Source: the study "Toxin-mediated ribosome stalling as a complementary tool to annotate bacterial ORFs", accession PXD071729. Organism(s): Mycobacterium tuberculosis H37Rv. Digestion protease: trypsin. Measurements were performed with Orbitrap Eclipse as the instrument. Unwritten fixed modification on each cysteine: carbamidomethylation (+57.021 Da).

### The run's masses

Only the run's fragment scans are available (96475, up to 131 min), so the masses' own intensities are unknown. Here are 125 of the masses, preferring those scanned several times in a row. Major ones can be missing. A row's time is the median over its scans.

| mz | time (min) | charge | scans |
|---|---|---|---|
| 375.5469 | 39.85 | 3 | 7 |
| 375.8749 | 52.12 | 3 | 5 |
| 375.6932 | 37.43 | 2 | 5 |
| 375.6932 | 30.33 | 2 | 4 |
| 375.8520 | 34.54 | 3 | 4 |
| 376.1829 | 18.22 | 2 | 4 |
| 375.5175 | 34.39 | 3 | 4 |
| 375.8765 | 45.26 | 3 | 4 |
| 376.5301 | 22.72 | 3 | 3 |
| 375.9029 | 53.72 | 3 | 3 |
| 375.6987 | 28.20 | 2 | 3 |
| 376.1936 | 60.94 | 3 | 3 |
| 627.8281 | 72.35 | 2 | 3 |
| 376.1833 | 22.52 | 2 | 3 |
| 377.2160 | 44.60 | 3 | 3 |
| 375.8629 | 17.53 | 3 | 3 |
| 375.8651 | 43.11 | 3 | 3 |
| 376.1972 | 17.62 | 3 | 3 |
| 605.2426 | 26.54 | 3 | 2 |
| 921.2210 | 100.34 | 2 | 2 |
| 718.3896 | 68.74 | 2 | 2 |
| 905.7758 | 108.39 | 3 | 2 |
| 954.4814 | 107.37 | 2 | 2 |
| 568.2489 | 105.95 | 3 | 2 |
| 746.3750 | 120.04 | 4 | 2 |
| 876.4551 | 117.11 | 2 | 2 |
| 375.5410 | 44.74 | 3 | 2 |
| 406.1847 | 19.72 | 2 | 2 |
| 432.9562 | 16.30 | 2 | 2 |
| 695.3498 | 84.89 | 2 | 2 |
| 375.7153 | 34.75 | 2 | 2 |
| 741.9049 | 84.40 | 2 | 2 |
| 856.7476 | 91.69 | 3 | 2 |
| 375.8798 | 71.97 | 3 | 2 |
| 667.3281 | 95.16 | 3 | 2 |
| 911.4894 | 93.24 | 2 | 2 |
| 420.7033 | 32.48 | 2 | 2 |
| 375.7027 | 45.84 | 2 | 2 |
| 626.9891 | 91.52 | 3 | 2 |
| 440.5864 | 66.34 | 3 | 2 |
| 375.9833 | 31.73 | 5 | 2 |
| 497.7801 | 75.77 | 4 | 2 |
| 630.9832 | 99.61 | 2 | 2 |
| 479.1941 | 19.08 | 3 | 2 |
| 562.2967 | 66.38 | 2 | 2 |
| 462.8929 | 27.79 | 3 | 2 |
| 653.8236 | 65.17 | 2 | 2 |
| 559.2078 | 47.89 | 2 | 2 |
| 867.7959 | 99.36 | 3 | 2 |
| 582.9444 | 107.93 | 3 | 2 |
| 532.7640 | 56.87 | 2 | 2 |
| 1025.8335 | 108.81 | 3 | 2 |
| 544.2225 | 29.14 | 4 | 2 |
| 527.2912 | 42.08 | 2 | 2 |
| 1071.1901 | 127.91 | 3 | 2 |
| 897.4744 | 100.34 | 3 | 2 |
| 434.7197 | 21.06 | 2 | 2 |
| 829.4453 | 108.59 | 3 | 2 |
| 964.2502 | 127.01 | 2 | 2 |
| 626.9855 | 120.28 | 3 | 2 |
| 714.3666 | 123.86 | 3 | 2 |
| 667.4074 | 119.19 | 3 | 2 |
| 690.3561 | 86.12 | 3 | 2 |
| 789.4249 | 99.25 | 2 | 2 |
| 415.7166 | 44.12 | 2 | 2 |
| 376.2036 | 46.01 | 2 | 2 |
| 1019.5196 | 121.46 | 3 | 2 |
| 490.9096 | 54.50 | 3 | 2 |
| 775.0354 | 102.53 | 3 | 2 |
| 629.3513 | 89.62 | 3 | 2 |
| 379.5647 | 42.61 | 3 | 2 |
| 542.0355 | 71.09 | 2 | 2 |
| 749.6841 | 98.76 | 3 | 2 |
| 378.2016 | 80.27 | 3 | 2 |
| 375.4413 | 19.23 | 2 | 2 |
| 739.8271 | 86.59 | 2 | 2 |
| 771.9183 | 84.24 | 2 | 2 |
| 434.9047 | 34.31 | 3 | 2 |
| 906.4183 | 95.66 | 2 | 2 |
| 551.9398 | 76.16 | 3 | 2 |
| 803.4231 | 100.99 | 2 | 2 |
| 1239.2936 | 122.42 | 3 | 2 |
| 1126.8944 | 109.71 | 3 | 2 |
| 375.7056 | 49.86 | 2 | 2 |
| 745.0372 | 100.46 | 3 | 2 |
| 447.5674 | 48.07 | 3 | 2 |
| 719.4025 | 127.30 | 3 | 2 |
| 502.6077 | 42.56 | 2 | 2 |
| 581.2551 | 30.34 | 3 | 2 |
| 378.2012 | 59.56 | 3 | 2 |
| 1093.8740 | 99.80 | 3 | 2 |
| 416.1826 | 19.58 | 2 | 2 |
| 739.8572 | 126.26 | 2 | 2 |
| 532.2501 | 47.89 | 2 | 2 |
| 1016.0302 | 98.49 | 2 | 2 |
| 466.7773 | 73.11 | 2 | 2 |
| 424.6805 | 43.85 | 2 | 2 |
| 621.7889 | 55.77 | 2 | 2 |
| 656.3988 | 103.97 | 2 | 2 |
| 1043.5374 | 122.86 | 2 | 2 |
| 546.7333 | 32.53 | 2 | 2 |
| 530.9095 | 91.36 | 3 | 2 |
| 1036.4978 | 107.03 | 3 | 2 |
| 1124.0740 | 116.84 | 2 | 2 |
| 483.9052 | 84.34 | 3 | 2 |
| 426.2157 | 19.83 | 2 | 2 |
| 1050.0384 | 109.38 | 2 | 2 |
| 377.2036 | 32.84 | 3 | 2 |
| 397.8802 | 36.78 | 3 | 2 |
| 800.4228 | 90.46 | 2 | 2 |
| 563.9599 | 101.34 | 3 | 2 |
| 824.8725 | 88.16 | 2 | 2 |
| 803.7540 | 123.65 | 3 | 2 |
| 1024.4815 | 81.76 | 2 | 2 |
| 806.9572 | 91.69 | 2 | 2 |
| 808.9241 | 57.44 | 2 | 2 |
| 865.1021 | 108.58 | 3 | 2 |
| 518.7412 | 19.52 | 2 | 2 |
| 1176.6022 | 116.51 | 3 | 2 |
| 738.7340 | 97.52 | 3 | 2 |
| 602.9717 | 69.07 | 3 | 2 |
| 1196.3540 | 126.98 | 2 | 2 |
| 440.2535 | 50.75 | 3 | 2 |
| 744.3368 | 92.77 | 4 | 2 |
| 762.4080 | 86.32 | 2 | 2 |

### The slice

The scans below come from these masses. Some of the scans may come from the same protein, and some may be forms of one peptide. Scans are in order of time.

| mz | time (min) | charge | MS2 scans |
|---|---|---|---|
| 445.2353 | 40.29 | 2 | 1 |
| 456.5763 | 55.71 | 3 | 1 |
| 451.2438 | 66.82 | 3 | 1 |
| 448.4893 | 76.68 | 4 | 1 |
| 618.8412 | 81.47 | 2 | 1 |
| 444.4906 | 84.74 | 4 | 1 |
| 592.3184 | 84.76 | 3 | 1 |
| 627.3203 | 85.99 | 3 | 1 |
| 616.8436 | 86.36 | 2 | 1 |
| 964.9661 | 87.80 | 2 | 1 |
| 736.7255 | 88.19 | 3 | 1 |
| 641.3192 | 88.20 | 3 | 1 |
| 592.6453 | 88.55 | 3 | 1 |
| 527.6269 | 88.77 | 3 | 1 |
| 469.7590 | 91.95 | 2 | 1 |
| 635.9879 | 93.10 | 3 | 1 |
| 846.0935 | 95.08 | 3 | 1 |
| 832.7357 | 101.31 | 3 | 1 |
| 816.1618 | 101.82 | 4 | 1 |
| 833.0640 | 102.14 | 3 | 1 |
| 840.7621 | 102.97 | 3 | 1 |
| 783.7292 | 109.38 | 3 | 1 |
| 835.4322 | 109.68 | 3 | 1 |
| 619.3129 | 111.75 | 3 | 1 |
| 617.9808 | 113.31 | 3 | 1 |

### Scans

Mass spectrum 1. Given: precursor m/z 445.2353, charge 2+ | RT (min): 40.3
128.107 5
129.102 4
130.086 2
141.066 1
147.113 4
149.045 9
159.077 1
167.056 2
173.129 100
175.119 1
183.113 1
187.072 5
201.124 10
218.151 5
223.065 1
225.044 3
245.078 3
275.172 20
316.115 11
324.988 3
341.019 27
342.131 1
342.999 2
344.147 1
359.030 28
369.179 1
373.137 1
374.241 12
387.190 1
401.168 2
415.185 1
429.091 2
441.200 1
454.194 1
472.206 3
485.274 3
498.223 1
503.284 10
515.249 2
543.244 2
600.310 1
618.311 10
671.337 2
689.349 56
Interpreted peaks: y1 147.113, y2 218.151, y3 275.172, y4 374.241, y5 503.284, y6 618.311, y7 689.349, b2 201.124, b4 387.190, y1-H2O 129.102, y1-NH3 130.086, y5-H2O 485.274, y7-H2O 671.337, b2-H2O 183.113, b4-H2O 369.179, b5-H2O 498.223, a2 173.129, internal AD-CO 159.077, internal AD 187.072, internal DE 245.078, internal ADE 316.115, internal DEV 344.147, internal DEVG 401.168, internal ADEV 415.185
Candidate: SIADEVGAK (confident, 99%)

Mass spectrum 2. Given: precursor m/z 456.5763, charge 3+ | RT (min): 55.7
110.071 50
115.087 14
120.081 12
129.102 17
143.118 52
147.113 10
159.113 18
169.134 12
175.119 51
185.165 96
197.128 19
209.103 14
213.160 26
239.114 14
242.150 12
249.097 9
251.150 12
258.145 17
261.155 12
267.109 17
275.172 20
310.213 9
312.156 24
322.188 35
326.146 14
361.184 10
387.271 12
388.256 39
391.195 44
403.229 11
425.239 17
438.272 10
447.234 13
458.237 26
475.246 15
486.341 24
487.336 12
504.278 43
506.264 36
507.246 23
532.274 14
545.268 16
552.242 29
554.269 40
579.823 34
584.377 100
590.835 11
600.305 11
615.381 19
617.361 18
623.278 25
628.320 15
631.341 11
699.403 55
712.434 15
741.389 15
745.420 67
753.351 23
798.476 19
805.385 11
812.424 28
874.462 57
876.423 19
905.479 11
Interpreted peaks: y1 175.119, y3 361.184, y4 458.237, y5 545.268, y7 805.385, y8 876.423, y9^2 507.246, b3 242.150, y7-CH4SO 741.389, y8-CH4SO 812.424, y9-CH4SO^2 475.246, a2 115.087, Imm-H 110.071
Candidate: AAVLHALM(ox)SPGER (fairly confident, 90%)

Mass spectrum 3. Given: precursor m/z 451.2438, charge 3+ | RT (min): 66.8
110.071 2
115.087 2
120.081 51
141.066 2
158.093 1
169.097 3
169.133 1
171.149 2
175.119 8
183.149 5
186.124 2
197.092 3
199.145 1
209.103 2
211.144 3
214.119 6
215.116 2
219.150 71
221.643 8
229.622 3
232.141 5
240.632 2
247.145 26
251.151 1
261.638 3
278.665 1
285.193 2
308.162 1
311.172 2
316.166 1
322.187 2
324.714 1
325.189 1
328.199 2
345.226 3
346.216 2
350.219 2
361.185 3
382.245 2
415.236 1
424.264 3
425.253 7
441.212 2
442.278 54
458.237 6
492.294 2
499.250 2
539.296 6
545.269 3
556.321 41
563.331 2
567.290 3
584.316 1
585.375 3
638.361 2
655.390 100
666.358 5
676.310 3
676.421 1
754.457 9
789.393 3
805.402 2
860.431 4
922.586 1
Compared with scan 2, this peptide measures about 16.00 Da lighter. Shared peaks include scan 2's y1, y3, y4 and y5. Moved by the same mass, divided by the ion's charge: scan 2's y7 to 789.393, y8 to 860.431, y9^2 to 499.250.
Interpreted peaks: y1 175.119, y3 361.185, y4 458.237, y4^2 229.622, y5 545.269, y6 676.310, y7 789.393, y8 860.431, y9^2 499.250, b5 492.294, b6 563.331, b7 676.421, y1-NH3 158.093, y4-NH3 441.212, a2 115.087, Imm-H 110.071
Candidate: AAVLHALMSPGER (fairly confident, 90%)

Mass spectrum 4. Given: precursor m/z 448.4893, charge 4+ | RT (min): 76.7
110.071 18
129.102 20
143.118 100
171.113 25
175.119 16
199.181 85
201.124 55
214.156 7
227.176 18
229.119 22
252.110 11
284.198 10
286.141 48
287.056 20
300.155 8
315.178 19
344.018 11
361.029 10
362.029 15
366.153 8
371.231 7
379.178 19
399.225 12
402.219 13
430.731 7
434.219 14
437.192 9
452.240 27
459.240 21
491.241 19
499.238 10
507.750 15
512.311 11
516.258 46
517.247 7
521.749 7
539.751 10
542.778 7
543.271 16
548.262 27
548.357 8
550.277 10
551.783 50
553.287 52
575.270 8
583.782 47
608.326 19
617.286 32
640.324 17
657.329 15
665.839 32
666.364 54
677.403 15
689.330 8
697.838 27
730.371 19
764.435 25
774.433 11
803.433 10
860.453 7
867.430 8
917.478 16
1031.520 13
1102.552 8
Interpreted peaks: y1 175.119, y3 379.178, y5 617.286, y6 730.371, y7 867.430, y7^2 434.219, y9^2 491.241, y10^2 548.262, y11^2 583.782, y12^2 640.324, y13^2 697.838, b2 227.176, b3 284.198, b5 512.311, y3-CH4SO 315.178, y4-CH4SO 452.240, y5-CH4SO 553.287, y7-CH4SO 803.433, y7-CH4SO^2 402.219, y8-CH4SO 860.453, y9-CH4SO 917.478, y9-CH4SO^2 459.240, y10-CH4SO 1031.520, y10-NH3^2 539.751, y11-CH4SO 1102.552, y11-CH4SO^2 551.783, y11-NH3^2 575.270, y12-CH4SO^2 608.326, y13-CH4SO^2 665.839, y13-NH3^2 689.330, a2 199.181, internal GGH 252.110, internal GLD 286.141, internal DLA 300.155, internal NGGH 366.153, internal LGLD 399.225, Imm-H 110.071
Candidate: LLGLDLANGGHLTHGM(ox)R (confident, 99%)

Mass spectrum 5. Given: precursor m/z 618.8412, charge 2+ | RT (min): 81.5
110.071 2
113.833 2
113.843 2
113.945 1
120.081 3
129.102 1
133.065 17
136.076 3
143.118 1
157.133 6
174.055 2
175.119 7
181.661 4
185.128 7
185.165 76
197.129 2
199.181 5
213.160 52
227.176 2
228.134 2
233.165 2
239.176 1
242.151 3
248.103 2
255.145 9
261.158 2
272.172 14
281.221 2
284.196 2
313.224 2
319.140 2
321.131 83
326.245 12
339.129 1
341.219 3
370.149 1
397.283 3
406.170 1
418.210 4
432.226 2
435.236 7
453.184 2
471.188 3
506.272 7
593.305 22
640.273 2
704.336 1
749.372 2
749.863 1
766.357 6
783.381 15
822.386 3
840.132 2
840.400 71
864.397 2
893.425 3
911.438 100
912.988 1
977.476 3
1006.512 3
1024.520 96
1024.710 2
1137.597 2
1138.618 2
Interpreted peaks: y1 175.119, y2 272.172, y3 435.236, y4 506.272, y5 593.305, y6 783.381, y7 840.400, y8 911.438, y9 1024.520, y10 1137.597, b2 213.160, b3 326.245, b4 397.283, y2-NH3 255.145, y3-NH3 418.210, y6-NH3 766.357, y7-H2O 822.386, y8-H2O 893.425, y9-H2O 1006.512, a2 185.165, internal IA-CO 157.133, internal IA 185.128, internal II-CO 199.181, internal II 227.176, internal IAG 242.151, internal GW(kyn) 248.103, internal AGW(kyn) 319.140, internal AGW(kyn)S 406.170, internal IAGW(kyn) 432.226, Imm-Y 136.076
Candidate: VIIAGW(kyn)SAYPR (fairly confident, 90%)

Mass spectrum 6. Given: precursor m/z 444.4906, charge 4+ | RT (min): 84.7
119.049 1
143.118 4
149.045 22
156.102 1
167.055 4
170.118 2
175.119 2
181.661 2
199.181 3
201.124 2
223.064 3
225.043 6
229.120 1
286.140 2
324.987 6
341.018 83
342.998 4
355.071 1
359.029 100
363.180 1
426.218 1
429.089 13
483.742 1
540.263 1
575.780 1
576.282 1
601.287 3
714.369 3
Relative to scan 4, the neutral mass is about 15.99 Da lighter. Shared peaks include scan 4's y1. Moved by the same mass, divided by the ion's charge: scan 4's y3 to 363.180, y5 to 601.287, y6 to 714.369, y7^2 to 426.218, y10^2 to 540.263.
Interpreted peaks: y1 175.119, y3 363.180, y5 601.287, y6 714.369, y7^2 426.218, y10^2 540.263, y11^2 575.780, a2 199.181, y11^2+i 576.282
Candidate: LLGLDLANGGHLTHGMR (fairly confident, 90%)

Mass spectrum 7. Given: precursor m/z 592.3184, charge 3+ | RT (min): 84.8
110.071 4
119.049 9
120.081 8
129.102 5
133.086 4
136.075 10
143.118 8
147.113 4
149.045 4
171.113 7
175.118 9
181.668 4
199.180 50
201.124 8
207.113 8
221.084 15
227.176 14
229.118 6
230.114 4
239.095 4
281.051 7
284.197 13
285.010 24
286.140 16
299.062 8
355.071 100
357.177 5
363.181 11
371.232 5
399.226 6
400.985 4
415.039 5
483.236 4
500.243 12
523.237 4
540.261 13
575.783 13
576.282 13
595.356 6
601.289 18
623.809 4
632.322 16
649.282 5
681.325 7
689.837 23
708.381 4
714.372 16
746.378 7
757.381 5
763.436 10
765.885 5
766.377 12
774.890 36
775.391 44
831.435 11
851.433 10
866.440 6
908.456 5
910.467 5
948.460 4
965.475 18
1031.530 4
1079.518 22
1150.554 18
Same neutral mass as scan 6, in a different charge state and at about the same time. Recurring here: that scan's y1, y3, y5, y6, y10^2 and y11^2.
Interpreted peaks: y1 175.118, y3 363.181, y4 500.243, y5 601.289, y6 714.372, y7 851.433, y8 908.456, y9 965.475, y9^2 483.236, y10 1079.518, y10^2 540.261, y11 1150.554, y11^2 575.783, y12^2 632.322, y13^2 689.837, y14^2 746.378, y15^2 774.890, y16^2 831.435, b2 227.176, b3 284.197, y12-NH3^2 623.809, y13-NH3^2 681.325, y15-H2O^2 765.885, y15-NH3^2 766.377, a2 199.180, internal LG-CO 143.118, internal LG 171.113, internal LD-CO 201.124, internal LD 229.118, internal GLD 286.140, internal LGLD 399.226, Imm-H 110.071, y11^2+i 576.282, y15^2+i 775.391
Candidate: LLGLDLANGGHLTHGMR (confident, 99%)

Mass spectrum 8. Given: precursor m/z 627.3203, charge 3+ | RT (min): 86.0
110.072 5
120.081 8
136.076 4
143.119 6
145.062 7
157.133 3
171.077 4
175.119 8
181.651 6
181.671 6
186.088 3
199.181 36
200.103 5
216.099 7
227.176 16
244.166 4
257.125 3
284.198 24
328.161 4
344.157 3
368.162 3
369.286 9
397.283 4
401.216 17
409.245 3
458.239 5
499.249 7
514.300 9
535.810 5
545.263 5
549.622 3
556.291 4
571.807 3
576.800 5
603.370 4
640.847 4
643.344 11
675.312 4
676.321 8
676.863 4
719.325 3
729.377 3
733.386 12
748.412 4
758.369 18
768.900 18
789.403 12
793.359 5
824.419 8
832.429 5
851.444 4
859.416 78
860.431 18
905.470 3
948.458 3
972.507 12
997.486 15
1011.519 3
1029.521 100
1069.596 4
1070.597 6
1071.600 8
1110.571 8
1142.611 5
Relative to scan 3, this peptide measures about 528.23 Da heavier. Shared peaks include scan 3's y1, y4, y5, y6, y7, y8 and y9^2.
Interpreted peaks: y1 175.119, y4 458.239, y5 545.263, y6 676.321, y7 789.403, y8 860.431, y9 997.486, y9^2 499.249, y10 1110.571, y12^2 640.847, y14^2 733.386, y15^2 768.900, b2 145.062, b3 216.099, b4 344.157, y16-NH3^2 824.419, internal GAQ 257.125, internal AVL 284.198, internal GAQA 328.161, Imm-H 110.072
Candidate: SGAQANAAVLHALMSPGER (confident, 98%)

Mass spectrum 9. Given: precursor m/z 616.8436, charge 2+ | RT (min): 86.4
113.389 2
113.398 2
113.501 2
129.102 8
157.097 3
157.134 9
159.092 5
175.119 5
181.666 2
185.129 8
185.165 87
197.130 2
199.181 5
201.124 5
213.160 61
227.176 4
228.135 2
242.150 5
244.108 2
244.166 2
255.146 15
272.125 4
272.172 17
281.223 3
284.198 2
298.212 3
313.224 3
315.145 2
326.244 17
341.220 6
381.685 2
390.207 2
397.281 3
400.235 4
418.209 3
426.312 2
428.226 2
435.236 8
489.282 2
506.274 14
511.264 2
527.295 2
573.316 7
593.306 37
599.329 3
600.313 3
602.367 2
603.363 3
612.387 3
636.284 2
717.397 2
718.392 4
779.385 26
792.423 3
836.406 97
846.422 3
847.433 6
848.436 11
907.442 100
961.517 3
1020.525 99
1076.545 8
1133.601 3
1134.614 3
Relative to scan 5, the neutral mass is about 4.00 Da lighter. Shared peaks include scan 5's b2, b3, b4, y1, y2, y3, y4 and y5. Shifted by that mass: scan 5's y6 to 779.385, y7 to 836.406, y8 to 907.442, y9 to 1020.525, y10 to 1133.601.
Interpreted peaks: y1 175.119, y2 272.172, y3 435.236, y4 506.274, y5 593.306, y6 779.385, y7 836.406, y8 907.442, y9 1020.525, y10 1133.601, b2 213.160, b3 326.244, b4 397.281, b9 961.517, y2-NH3 255.146, y3-NH3 418.209, y6-NH3^2 381.685, a2 185.165, internal IA-CO 157.134, internal IA 185.129, internal II-CO 199.181, internal II 227.176, internal IAG 242.150, internal GW 244.108, internal IIA 298.212, internal AGW 315.145, Imm-W 159.092, y10+i 1134.614
Candidate: VIIAGWSAYPR (confident, 99%)
Probably co-isolated: GVDIEDLVSQR/2 at m/z 615.82, with b2 157.097, b3 272.125, y3 390.207, y4 489.282, y5 602.367

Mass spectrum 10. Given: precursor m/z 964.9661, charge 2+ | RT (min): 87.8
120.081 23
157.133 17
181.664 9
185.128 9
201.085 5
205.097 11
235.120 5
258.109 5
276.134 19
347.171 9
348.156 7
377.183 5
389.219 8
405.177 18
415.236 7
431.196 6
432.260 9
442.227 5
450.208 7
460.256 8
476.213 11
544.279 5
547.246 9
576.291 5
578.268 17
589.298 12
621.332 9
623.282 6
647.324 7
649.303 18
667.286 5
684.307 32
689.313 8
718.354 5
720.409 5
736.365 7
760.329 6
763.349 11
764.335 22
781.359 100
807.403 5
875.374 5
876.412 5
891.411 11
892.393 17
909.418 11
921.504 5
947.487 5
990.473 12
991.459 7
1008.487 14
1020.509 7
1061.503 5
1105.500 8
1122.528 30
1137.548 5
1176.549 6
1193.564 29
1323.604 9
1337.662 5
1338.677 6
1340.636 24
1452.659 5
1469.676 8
Interpreted peaks: y6 547.246, y7 684.307, y8 781.359, y9 909.418, y10 1008.487, y11 1122.528, y12 1193.564, y13 1340.636, y14 1469.676, b2 185.128, b4 389.219, b5 460.256, b6 589.298, b7 736.365, b8 807.403, b10 1020.509, y8-H2O 763.349, y8-NH3 764.335, y9-H2O 891.411, y9-NH3 892.393, y10-H2O 990.473, y10-NH3 991.459, y11-NH3 1105.500, y12-NH3 1176.549, y13-NH3 1323.604, y14-NH3 1452.659, b7-H2O 718.354, a2 157.133, a5 432.260, internal AE 201.085, internal FG 205.097, internal PH 235.120, internal GAE 258.109, internal FGA 276.134, internal AEF 348.156, internal FGAE 405.177, internal QPHS 450.208, internal PHSGAQ 578.268, Imm-F 120.081
Candidate: ALFGAEFANVQPHSGAQAN (confident, 99%)

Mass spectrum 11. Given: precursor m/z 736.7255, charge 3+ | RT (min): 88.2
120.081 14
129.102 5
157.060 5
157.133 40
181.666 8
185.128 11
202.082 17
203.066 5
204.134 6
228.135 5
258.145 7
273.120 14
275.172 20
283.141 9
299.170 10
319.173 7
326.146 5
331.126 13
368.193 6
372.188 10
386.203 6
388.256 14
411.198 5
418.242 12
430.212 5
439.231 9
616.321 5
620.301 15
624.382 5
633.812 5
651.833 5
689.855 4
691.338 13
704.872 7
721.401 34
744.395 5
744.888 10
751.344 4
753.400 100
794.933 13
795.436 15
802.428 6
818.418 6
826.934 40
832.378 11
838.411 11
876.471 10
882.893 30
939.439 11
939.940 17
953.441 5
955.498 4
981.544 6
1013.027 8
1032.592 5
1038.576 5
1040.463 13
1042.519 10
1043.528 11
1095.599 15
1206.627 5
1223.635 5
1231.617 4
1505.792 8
Interpreted peaks: y2 204.134, y3 275.172, y4 388.256, y6 624.382, y10 1038.576, y11 1095.599, y14^2 704.872, y15 1505.792, y15^2 753.400, y16^2 826.934, y17^2 876.471, y19^2 955.498, b2 185.128, b3 299.170, b4 386.203, y1-H2O 129.102, y3-NH3 258.145, y12-NH3 1206.627, y15-CH4SO^2 721.401, y15-NH3^2 744.888, y16-CH4SO^2 794.933, y16-NH3^2 818.418, b4-H2O 368.193, b5-H2O 439.231, a2 157.133, internal NS 202.082, internal IN 228.135, internal NSA 273.120, internal PGQ 283.141, internal NSAV 372.188, internal PGQQ 411.198, Imm-F 120.081, y16-CH4SO^2+i 795.436
Candidate: AINSAVFPGQQGGPLM(ox)HVIAGK (confident, 99%)

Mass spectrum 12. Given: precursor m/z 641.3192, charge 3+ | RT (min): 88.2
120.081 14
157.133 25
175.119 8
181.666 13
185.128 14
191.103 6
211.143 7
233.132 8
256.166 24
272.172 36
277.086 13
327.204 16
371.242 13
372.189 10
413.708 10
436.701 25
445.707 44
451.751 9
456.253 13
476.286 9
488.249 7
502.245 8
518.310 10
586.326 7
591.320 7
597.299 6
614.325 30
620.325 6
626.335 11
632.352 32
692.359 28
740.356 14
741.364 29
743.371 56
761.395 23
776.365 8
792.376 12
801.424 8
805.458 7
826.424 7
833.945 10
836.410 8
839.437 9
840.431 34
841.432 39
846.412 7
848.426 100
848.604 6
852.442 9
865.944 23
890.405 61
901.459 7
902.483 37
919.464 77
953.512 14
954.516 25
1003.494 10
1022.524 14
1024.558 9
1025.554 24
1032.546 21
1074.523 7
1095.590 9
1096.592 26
Interpreted peaks: y1 175.119, y2 272.172, y3 371.242, y4 518.310, y5 632.352, y6 761.395, y7 848.426, y8 919.464, y9 1032.546, b5 614.325, b6 743.371, b6^2 372.189, b7 890.405, b7^2 445.707, b8 1003.494, b8^2 502.245, b9 1074.523, b13^2 776.365, y8-H2O 901.459, b5-NH3 597.299, b7-H2O^2 436.701, internal IA-CO 157.133, internal IA 185.128, internal EM(ox) 277.086, Imm-F 120.081
Candidate: QRDTLEM(ox)IASENFVPR (confident, 99%)

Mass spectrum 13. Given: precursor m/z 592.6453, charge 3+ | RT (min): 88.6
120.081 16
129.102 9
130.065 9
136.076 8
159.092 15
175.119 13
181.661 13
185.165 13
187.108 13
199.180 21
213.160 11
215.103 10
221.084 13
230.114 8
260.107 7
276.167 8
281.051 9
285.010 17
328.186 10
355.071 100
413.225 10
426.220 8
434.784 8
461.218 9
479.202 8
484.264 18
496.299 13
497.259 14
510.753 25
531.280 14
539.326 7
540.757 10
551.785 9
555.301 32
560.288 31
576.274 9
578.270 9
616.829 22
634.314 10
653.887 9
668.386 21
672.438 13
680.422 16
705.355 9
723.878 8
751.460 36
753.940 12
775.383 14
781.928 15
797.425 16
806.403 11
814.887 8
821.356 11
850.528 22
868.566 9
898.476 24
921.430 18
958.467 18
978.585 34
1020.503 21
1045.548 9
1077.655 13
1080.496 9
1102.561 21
Against scan 7, this peptide measures about 0.98 Da heavier. Recurring here: that scan's y1. Shifted by that mass, divided by the ion's charge: scan 7's y10 to 1080.496, y10^2 to 540.757, y11^2 to 576.274, y15^2 to 775.383.
Interpreted peaks: y1 175.119, y7^2 426.220, y10 1080.496, y10^2 540.757, y11^2 576.274, y15^2 775.383, a2 199.180
Candidate: LLGLDLAN(deam)GGHLTHGMR (tentative, 55%) / other (tentative, 45%)

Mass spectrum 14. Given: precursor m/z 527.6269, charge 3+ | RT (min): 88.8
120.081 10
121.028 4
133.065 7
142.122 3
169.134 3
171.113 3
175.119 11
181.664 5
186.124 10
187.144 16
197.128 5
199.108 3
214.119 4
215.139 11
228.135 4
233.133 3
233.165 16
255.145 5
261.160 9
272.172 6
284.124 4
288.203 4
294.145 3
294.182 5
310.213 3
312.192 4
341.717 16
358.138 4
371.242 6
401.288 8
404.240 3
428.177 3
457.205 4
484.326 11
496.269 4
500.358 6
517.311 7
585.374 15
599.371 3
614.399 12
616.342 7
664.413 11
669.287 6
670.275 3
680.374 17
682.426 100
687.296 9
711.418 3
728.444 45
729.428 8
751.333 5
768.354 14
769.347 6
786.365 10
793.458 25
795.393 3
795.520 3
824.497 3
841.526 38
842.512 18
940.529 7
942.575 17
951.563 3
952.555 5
Interpreted peaks: y1 175.119, y2 272.172, y3 371.242, y3^2 186.124, y4 484.326, y5 585.374, y6 682.426, y6^2 341.717, b6 687.296, b7 786.365, y2-NH3 255.145, y6-H2O 664.413, b6-H2O 669.287, b6-NH3 670.275, b7-H2O 768.354, internal LPT-H2O 294.182, internal VLP 310.213, internal LPT 312.192, internal QDN 358.138, internal VQDN 457.205
Candidate: ETVQDNVLPTIVPR (confident, 99%)
Probably co-isolated: LTINNVLLR/2 at m/z 528.33, with b2 215.139, y2 288.203, y3 401.288, y4 500.358, y5 614.399, y6 728.444, y7 841.526, y8 942.575

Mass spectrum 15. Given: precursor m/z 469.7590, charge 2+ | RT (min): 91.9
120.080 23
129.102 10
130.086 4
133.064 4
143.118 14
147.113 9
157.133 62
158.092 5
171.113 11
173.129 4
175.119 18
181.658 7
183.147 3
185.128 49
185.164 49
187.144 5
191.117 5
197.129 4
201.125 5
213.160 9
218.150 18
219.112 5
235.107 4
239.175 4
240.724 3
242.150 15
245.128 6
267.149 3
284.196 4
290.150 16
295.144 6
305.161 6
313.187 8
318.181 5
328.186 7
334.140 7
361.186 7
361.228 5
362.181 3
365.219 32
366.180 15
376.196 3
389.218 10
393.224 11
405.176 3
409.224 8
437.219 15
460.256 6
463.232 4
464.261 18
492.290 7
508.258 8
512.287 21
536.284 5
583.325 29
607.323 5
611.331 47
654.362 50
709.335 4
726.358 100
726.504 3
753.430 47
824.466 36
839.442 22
Interpreted peaks: y1 175.119, y3 393.224, y4 464.261, y5 611.331, y6 726.358, y7 839.442, b2 213.160, b3 328.186, y1-NH3 158.092, y2-NH3 305.161, y3-NH3 376.196, y6-NH3 709.335, a2 185.164, internal FAA 290.150, internal DFA 334.140, internal DFAA 405.176, internal FAAF 437.219, Imm-F 120.080
Candidate: VLDFAAFR (confident, 99%)
Probably co-isolated: IAVAAFFAK/2 at m/z 469.28, with y1 147.113, b2 185.128, y2 218.150, b3 284.196, y3 365.219, y4 512.287, y5 583.325, y6 654.362, y7 753.430, y8 824.466

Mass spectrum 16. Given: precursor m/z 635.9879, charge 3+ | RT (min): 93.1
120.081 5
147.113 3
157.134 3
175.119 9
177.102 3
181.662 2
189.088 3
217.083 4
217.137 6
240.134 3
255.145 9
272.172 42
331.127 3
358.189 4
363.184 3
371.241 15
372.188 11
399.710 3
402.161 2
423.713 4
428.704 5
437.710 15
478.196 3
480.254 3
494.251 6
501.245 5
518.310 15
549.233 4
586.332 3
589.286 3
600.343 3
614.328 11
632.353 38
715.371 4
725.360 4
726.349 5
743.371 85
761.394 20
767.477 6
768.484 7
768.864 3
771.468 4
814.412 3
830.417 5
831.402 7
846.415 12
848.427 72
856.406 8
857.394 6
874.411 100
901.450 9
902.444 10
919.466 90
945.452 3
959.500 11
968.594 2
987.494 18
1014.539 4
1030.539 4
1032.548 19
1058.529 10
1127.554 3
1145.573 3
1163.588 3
Compared with scan 12, this peptide measures about 15.99 Da lighter. Shared peaks include that scan's y2, y3, y4, y5, y6, y7, y8 and y9. Moved by the same mass, divided by the ion's charge: scan 12's b7 to 874.411, b7^2 to 437.710, b8 to 987.494, b8^2 to 494.251, b9 to 1058.529.
Interpreted peaks: y1 175.119, y2 272.172, y3 371.241, y4 518.310, y5 632.353, y6 761.394, y7 848.427, y8 919.466, y9 1032.548, y10 1163.588, b4 501.245, b5 614.328, b6 743.371, b6^2 372.188, b7 874.411, b7^2 437.710, b8 987.494, b8^2 494.251, b9 1058.529, b10 1145.573, y2-NH3 255.145, y7-H2O 830.417, y7-NH3 831.402, y8-H2O 901.450, y8-NH3 902.444, y9-H2O 1014.539, b6-H2O 725.360, b6-NH3 726.349, b6-H2O^2 363.184, b7-H2O 856.406, b7-H2O^2 428.704, b10-H2O 1127.554, a5 586.332, a6 715.371, a7 846.415, a8 959.500, a9 1030.539, internal DT-CO 189.088, internal DT 217.083, internal SEN 331.127, internal ASEN 402.161, internal SENF 478.196, Imm-F 120.081
Candidate: QRDTLEMIASENFVPR (confident, 99%)

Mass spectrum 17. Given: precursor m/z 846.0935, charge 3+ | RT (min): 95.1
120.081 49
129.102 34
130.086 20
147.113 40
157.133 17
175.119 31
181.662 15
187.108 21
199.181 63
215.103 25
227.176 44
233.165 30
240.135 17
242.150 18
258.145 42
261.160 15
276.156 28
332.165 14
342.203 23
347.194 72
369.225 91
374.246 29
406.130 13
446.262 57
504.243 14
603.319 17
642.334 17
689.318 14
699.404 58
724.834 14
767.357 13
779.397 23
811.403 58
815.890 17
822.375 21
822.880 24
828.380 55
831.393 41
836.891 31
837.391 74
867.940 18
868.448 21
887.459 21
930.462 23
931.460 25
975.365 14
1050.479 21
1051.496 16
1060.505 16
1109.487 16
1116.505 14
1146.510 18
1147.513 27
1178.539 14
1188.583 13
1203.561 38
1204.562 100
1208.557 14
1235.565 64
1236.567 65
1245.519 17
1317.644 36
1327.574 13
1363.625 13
Interpreted peaks: y1 147.113, y8 887.459, y14^2 811.403, y15^2 867.940, b3 332.165, b6 689.318, y1-H2O 129.102, y1-NH3 130.086, y14-CH4SO^2 779.397, a2 157.133, y15^2+i 868.448
Candidate: AIM(ox)EEVLLPVM(ox)YDIPSRDDVAK (fairly confident, 90%)
Probably co-isolated: IIFLGSEVNDEIANR/2 at m/z 845.44, with y1 175.119, b2 227.176, b3 374.246, y7 831.393, y8 930.462, y11 1203.561

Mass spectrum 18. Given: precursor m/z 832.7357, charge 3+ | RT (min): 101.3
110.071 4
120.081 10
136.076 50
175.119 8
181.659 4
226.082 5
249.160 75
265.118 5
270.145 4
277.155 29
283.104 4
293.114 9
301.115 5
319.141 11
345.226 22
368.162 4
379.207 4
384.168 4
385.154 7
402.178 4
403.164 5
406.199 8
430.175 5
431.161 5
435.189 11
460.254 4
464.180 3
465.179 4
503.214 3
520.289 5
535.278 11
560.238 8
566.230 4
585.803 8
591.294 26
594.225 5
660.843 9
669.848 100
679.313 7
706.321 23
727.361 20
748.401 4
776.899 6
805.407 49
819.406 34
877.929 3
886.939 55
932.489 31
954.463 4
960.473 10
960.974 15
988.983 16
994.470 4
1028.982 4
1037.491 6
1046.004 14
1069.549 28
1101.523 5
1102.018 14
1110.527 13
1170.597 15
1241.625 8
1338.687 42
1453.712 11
Interpreted peaks: y1 175.119, y3 345.226, y4 460.254, y5 591.294, y6 706.321, y7 819.406, y8 932.489, y9 1069.549, y9^2 535.278, y10 1170.597, y10^2 585.803, y11 1241.625, y12 1338.687, y12^2 669.848, y13 1453.712, y13^2 727.361, y14^2 776.899, y15^2 805.407, y16^2 886.939, y17^2 960.473, y18^2 988.983, y19^2 1046.004, y20^2 1110.527, b2 277.155, b3 406.199, y12-H2O^2 660.843, y16-H2O^2 877.929, y19-NH3^2 1037.491, y20-H2O^2 1101.523, y20-NH3^2 1102.018, b4-NH3 503.214, b5-NH3 560.238, a2 249.160, internal YE-CO 265.118, internal PAT 270.145, internal ENG-H2O 283.104, internal YE 293.114, internal ENG 301.115, internal NGF 319.141, internal GFY 368.162, internal YGVD 435.189, internal YENG 464.180, internal PATHL 520.289, Imm-H 110.071, Imm-F 120.081, Imm-Y 136.076, y17^2+i 960.974
Candidate: LYENGFYGVDPATHLIDMDAVR (confident, 99%)

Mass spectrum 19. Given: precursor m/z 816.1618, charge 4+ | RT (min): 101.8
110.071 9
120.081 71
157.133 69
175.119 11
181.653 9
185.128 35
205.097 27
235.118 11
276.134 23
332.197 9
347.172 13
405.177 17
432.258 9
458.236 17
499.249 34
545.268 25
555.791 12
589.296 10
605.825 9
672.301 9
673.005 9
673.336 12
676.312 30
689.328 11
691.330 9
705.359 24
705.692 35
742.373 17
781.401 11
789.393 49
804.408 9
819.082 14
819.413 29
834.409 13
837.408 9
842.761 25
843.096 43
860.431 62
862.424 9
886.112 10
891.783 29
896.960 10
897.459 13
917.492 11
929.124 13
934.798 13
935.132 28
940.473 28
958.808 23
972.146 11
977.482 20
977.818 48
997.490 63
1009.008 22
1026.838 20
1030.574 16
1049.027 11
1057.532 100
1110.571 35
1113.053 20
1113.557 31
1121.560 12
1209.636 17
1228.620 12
Relative to scan 8, the neutral mass is about 1381.68 Da heavier. The peaks in common include that scan's y4, y5, y6, y7, y8, y9, y9^2 and y10.
Interpreted peaks: y1 175.119, y4 458.236, y5 545.268, y6 676.312, y7 789.393, y8 860.431, y9 997.490, y9^2 499.249, y10 1110.571, y10^2 555.791, y11 1209.636, y18^2 896.960, y19^2 940.473, y20^2 1009.008, y20^3 673.005, y21^2 1057.532, y21^3 705.359, y22^2 1121.560, y24^3 819.082, y25^3 842.761, y26^3 891.783, y27^3 934.798, y29^3 977.482, b2 185.128, b3 332.197, b6 589.296, y21-NH3^2 1049.027, y22-NH3^2 1113.053, a2 157.133, internal FG 205.097, internal PH 235.118, internal FGA 276.134, internal FGAE 405.177, Imm-H 110.071, Imm-F 120.081, y20^3+i 673.336, y21^3+i 705.692, y24^3+i 819.413, y25^3+i 843.096, y18^2+i 897.459, y27^3+i 935.132, y29^3+i 977.818, y22-NH3^2+i 1113.557
Candidate: ALFGAEFANVQPHSGAQANAAVLHALMSPGER (confident, 99%)

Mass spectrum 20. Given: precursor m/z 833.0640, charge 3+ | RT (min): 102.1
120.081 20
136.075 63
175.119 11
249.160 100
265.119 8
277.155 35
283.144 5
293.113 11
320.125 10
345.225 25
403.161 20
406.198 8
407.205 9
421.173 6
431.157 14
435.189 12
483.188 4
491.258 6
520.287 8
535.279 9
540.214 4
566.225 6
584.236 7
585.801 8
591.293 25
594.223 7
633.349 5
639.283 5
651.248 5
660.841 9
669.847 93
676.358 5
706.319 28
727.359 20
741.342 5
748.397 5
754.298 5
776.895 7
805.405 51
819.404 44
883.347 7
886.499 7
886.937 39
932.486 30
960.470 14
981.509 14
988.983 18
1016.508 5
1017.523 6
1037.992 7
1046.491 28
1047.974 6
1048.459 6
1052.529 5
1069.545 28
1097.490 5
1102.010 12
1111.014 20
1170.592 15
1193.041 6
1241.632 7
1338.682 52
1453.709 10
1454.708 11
Compared with scan 18, this peptide measures about 0.98 Da heavier. The peaks in common include scan 18's y12^2, y13, y13^2, y14^2, y15^2, y16^2, y17^2 and y18^2. Moved by the same mass, divided by the ion's charge: that scan's y19^2 to 1046.491, y20^2 to 1111.014.
Interpreted peaks: y1 175.119, y3 345.225, y5 591.293, y6 706.319, y7 819.404, y8 932.486, y9 1069.545, y9^2 535.279, y10 1170.592, y10^2 585.801, y11 1241.632, y12 1338.682, y12^2 669.847, y13 1453.709, y13^2 727.359, y14^2 776.895, y15^2 805.405, y16^2 886.937, y17^2 960.470, y18^2 988.983, y19^2 1046.491, y20^2 1111.014, b2 277.155, b3 406.198, y9-NH3 1052.529, y12-H2O^2 660.841, y20-H2O^2 1102.010, a2 249.160, internal YE-CO 265.119, internal YE 293.113, internal N(deam)GF 320.125, internal PATH 407.205, internal YGVD 435.189, internal N(deam)GFY 483.188, internal PATHL 520.287, Imm-F 120.081, Imm-Y 136.075, y13+i 1454.708
Candidate: LYEN(deam)GFYGVDPATHLIDMDAVR (confident, 99%)

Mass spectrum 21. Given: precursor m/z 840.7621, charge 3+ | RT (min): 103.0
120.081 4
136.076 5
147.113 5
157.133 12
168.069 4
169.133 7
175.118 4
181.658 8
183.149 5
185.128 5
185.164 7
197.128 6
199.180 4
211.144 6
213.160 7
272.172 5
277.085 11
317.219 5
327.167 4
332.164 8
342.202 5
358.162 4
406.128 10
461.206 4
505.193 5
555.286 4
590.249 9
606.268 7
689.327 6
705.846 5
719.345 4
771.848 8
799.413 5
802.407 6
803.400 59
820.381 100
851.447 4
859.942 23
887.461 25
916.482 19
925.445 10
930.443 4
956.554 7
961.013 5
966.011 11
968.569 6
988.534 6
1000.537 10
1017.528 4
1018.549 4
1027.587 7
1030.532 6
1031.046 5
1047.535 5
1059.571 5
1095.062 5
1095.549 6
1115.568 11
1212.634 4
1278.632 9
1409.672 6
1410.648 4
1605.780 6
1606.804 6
Compared with scan 17, this peptide measures about 15.99 Da lighter. The peaks in common include scan 17's b3, y1 and y8. Shifted by that mass, divided by the ion's charge: that scan's y14^2 to 803.400, y15^2 to 859.942.
Interpreted peaks: y1 147.113, y3 317.219, y8 887.461, y9 1000.537, y10 1115.568, y11 1278.632, y12 1409.672, y14 1605.780, y14^2 803.400, y15^2 859.942, y16^2 916.482, y17^2 966.011, y18^2 1030.532, y19^2 1095.062, b2 185.128, b3 332.164, b4 461.206, b5 590.249, b7 802.407, a2 157.133, internal PV-CO 169.133, internal LP-CO 183.149, internal VL-CO 185.164, internal PV 197.128, internal LP 211.144, internal VL 213.160, internal M(ox)E 277.085, internal EVL 342.202, internal EEV 358.162, internal M(ox)EE 406.128, internal M(ox)EEV 505.193, internal PVMYDI 719.345, Imm-Y 136.076
Candidate: AIM(ox)EEVLLPVMYDIPSRDDVAK (confident, 99%)

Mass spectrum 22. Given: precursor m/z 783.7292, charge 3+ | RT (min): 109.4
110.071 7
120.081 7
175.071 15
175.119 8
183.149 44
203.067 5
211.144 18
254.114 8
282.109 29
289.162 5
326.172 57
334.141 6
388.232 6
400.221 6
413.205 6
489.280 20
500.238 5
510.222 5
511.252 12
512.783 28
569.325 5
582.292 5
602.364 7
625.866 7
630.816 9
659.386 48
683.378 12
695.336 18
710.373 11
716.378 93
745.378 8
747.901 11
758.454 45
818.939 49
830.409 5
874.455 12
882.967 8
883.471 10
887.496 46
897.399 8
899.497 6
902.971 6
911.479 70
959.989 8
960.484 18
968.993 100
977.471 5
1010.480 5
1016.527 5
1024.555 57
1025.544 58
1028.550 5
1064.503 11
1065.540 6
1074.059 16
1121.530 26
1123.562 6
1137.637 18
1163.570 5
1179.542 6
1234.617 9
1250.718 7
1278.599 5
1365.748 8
Interpreted peaks: y1 175.119, y2 289.162, y3 388.232, y4 489.280, y5 602.364, y6 659.386, y7 758.454, y8 887.496, y9 1024.555, y9^2 512.783, y10 1137.637, y10^2 569.325, y11 1250.718, y11^2 625.866, y12 1365.748, y12^2 683.378, y13^2 747.901, y15^2 818.939, y16^2 882.967, y17^2 911.479, y18^2 968.993, y19^2 1025.544, y20^2 1074.059, y20^3 716.378, b2 203.067, b4 413.205, y16-NH3^2 874.455, y17-NH3^2 902.971, y18-H2O^2 959.989, y18-NH3^2 960.484, y19-H2O^2 1016.527, y20-NH3^2 1065.540, b3-H2O 282.109, b5-H2O 510.222, a2 175.071, internal PL-CO 183.149, internal PL 211.144, internal PLD 326.172, internal PLDGQ 511.252, internal PLDGQA 582.292, Imm-H 110.071, y16^2+i 883.471
Candidate: DSPLDGQAAEDLLHEVGITVNR (confident, 99%)
Probably co-isolated: DAFLGSFLYEYSR/2 at m/z 784.38, with b3 334.141, y6 830.409, y7 977.471, y8 1064.503, y9 1121.530, y10 1234.617

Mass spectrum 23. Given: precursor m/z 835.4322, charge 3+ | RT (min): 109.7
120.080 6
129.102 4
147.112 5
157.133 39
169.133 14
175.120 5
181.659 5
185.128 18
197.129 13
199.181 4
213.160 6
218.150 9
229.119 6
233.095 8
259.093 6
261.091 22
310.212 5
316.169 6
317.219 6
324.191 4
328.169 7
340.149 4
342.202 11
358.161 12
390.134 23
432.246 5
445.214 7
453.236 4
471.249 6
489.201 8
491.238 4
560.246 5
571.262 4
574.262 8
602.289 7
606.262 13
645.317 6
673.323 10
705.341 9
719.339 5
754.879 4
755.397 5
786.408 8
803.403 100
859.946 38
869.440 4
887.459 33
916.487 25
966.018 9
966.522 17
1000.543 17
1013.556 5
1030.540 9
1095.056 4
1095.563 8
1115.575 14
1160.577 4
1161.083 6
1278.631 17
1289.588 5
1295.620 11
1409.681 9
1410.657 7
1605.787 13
Compared with scan 21, this peptide measures about 15.99 Da lighter. The peaks in common include that scan's y12, y14, y14^2, y15^2, y16^2, y17^2, y18^2 and y19^2. Shifted by that mass: that scan's b3 to 316.169, b4 to 445.214, b5 to 574.262, b7 to 786.408.
Interpreted peaks: y1 147.112, y2 218.150, y3 317.219, y4 432.246, y8 887.459, y9 1000.543, y10 1115.575, y11 1278.631, y12 1409.681, y12^2 705.341, y13^2 754.879, y14 1605.787, y14^2 803.403, y15^2 859.946, y16^2 916.487, y17^2 966.018, y18^2 1030.540, y19^2 1095.056, y20^2 1160.577, b2 185.128, b3 316.169, b4 445.214, b5 574.262, b6 673.323, b7 786.408, y1-H2O 129.102, y8-H2O 869.440, a2 157.133, internal PV-CO 169.133, internal PV 197.129, internal VL 213.160, internal EV 229.119, internal ME-CO 233.095, internal EE 259.093, internal ME 261.091, internal LPV 310.212, internal EVL-H2O 324.191, internal PVM 328.169, internal EEV-H2O 340.149, internal EVL 342.202, internal EEV 358.161, internal MEE 390.134, internal EEVL 471.249, internal MEEV 489.201, internal PVMYD 606.262, y17^2+i 966.522, y19^2+i 1095.563, y20^2+i 1161.083
Candidate: AIMEEVLLPVMYDIPSRDDVAK (confident, 99%)

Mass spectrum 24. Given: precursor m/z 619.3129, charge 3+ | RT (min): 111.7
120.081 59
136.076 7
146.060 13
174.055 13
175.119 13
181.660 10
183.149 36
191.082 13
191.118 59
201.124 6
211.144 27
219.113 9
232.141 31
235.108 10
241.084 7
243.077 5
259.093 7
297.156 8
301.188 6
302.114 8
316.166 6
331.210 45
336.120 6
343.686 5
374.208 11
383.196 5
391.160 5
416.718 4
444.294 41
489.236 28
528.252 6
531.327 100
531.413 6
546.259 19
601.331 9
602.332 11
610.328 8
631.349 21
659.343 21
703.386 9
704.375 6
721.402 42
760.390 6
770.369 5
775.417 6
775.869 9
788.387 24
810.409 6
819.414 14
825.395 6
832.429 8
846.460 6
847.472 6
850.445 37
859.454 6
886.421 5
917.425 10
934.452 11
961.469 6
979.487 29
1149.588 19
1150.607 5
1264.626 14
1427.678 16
Interpreted peaks: y1 175.119, y2 232.141, y3 331.210, y4 444.294, y5 531.327, y6 721.402, y7 850.445, y8 979.487, y10 1149.588, y11 1264.626, y12 1427.678, y14^2 819.414, b2 219.113, b3 316.166, y6-H2O 703.386, y6-NH3 704.375, y7-H2O 832.429, y7-H2O^2 416.718, y8-H2O 961.469, y14-H2O^2 810.409, a2 191.118, internal PL-CO 183.149, internal SL 201.124, internal PL 211.144, internal EE-H2O 241.084, internal EE 259.093, internal YDG 336.120, internal PLY 374.208, internal PLYD 489.236, internal PLYDG 546.259, internal PLYDGL 659.343, Imm-F 120.081, Imm-Y 136.076
Candidate: AFPLYDGLEEW(kyn)SLVGR (fairly confident, 90%)

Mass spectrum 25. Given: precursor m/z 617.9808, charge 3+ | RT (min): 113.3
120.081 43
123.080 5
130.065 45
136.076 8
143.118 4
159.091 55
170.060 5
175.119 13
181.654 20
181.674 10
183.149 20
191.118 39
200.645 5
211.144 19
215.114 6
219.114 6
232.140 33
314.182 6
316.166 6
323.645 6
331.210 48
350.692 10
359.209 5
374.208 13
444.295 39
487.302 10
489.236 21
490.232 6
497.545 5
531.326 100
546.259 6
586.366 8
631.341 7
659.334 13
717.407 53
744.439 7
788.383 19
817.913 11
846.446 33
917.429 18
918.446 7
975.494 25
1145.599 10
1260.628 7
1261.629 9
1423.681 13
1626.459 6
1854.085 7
Against scan 24, this peptide measures about 4.00 Da lighter. Shared peaks include that scan's b2, b3, y1, y2, y3, y4 and y5. Moved by the same mass: scan 24's y6 to 717.407, y7 to 846.446, y8 to 975.494, y10 to 1145.599, y11 to 1260.628.
Interpreted peaks: y1 175.119, y2 232.140, y3 331.210, y4 444.295, y5 531.326, y6 717.407, y6^2 359.209, y7 846.446, y8 975.494, y10 1145.599, y11 1260.628, y12 1423.681, b2 219.114, b3 316.166, y2-NH3 215.114, y3-NH3 314.182, y6-NH3^2 350.692, a2 191.118, internal PL-CO 183.149, internal PL 211.144, internal PLY 374.208, internal PLYD 489.236, internal PLYDG 546.259, Imm-F 120.081, Imm-Y 136.076, Imm-W 159.091, y11+i 1261.629
Candidate: AFPLYDGLEEWSLVGR (confident, 99%)

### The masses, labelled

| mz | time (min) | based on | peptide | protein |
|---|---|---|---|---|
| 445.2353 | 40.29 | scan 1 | SIADEVGAK | glyA1 |
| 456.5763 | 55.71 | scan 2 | AAVLHALM(ox)SPGER | glyA1 |
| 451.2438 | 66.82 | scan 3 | AAVLHALMSPGER | glyA1 |
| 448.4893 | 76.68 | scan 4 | LLGLDLANGGHLTHGM(ox)R | glyA1 |
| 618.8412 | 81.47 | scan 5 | VIIAGW(kyn)SAYPR | glyA1 |
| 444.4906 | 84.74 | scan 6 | LLGLDLANGGHLTHGMR | glyA1 |
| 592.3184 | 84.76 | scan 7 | LLGLDLANGGHLTHGMR | glyA1 |
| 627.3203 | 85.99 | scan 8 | SGAQANAAVLHALMSPGER | glyA1 |
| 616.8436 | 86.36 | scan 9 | VIIAGWSAYPR | glyA1 |
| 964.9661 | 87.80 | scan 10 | ALFGAEFANVQPHSGAQAN | glyA1 |
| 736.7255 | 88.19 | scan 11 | AINSAVFPGQQGGPLM(ox)HVIAGK | glyA1 |
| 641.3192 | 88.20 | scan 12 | QRDTLEM(ox)IASENFVPR | glyA1 |
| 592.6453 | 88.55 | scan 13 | LLGLDLAN(deam)GGHLTHGMR (uncertain) | glyA1, if the peptide is right |
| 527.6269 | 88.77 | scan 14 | ETVQDNVLPTIVPR | clpX |
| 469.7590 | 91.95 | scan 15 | VLDFAAFR | glyA1 |
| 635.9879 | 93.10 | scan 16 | QRDTLEMIASENFVPR | glyA1 |
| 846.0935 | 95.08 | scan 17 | AIM(ox)EEVLLPVM(ox)YDIPSRDDVAK | clpX |
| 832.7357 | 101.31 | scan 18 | LYENGFYGVDPATHLIDMDAVR | glyA1 |
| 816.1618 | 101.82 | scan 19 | ALFGAEFANVQPHSGAQANAAVLHALMSPGER | glyA1 |
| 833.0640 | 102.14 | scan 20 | LYEN(deam)GFYGVDPATHLIDMDAVR | glyA1 |
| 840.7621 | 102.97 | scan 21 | AIM(ox)EEVLLPVMYDIPSRDDVAK | clpX |
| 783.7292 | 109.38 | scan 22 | DSPLDGQAAEDLLHEVGITVNR | glyA1 |
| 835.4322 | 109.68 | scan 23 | AIMEEVLLPVMYDIPSRDDVAK | clpX |
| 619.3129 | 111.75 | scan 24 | AFPLYDGLEEW(kyn)SLVGR | glyA1 |
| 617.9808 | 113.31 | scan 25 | AFPLYDGLEEWSLVGR | glyA1 |

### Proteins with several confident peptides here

- Scans 1, 2, 3, 4, 5, 6, 7, 8, 9, 10, 11, 12, 15, 16, 18, 19, 20, 22, 24 and 25: 13 peptides of Serine hydroxymethyltransferase 1 (glyA1, P9WGI9). These scans cover residues 35-50, 93-141, 148-169, 179-206, 258-279, 337-358 and 423-438 of its 438 residues. Scan 13 may belong here too.
- Scans 14, 17, 21 and 23: 2 peptides of ATP-dependent Clp protease ATP-binding subunit ClpX (clpX, P9WPB9). These scans cover residues 374-395 and 401-414 of its 426 residues.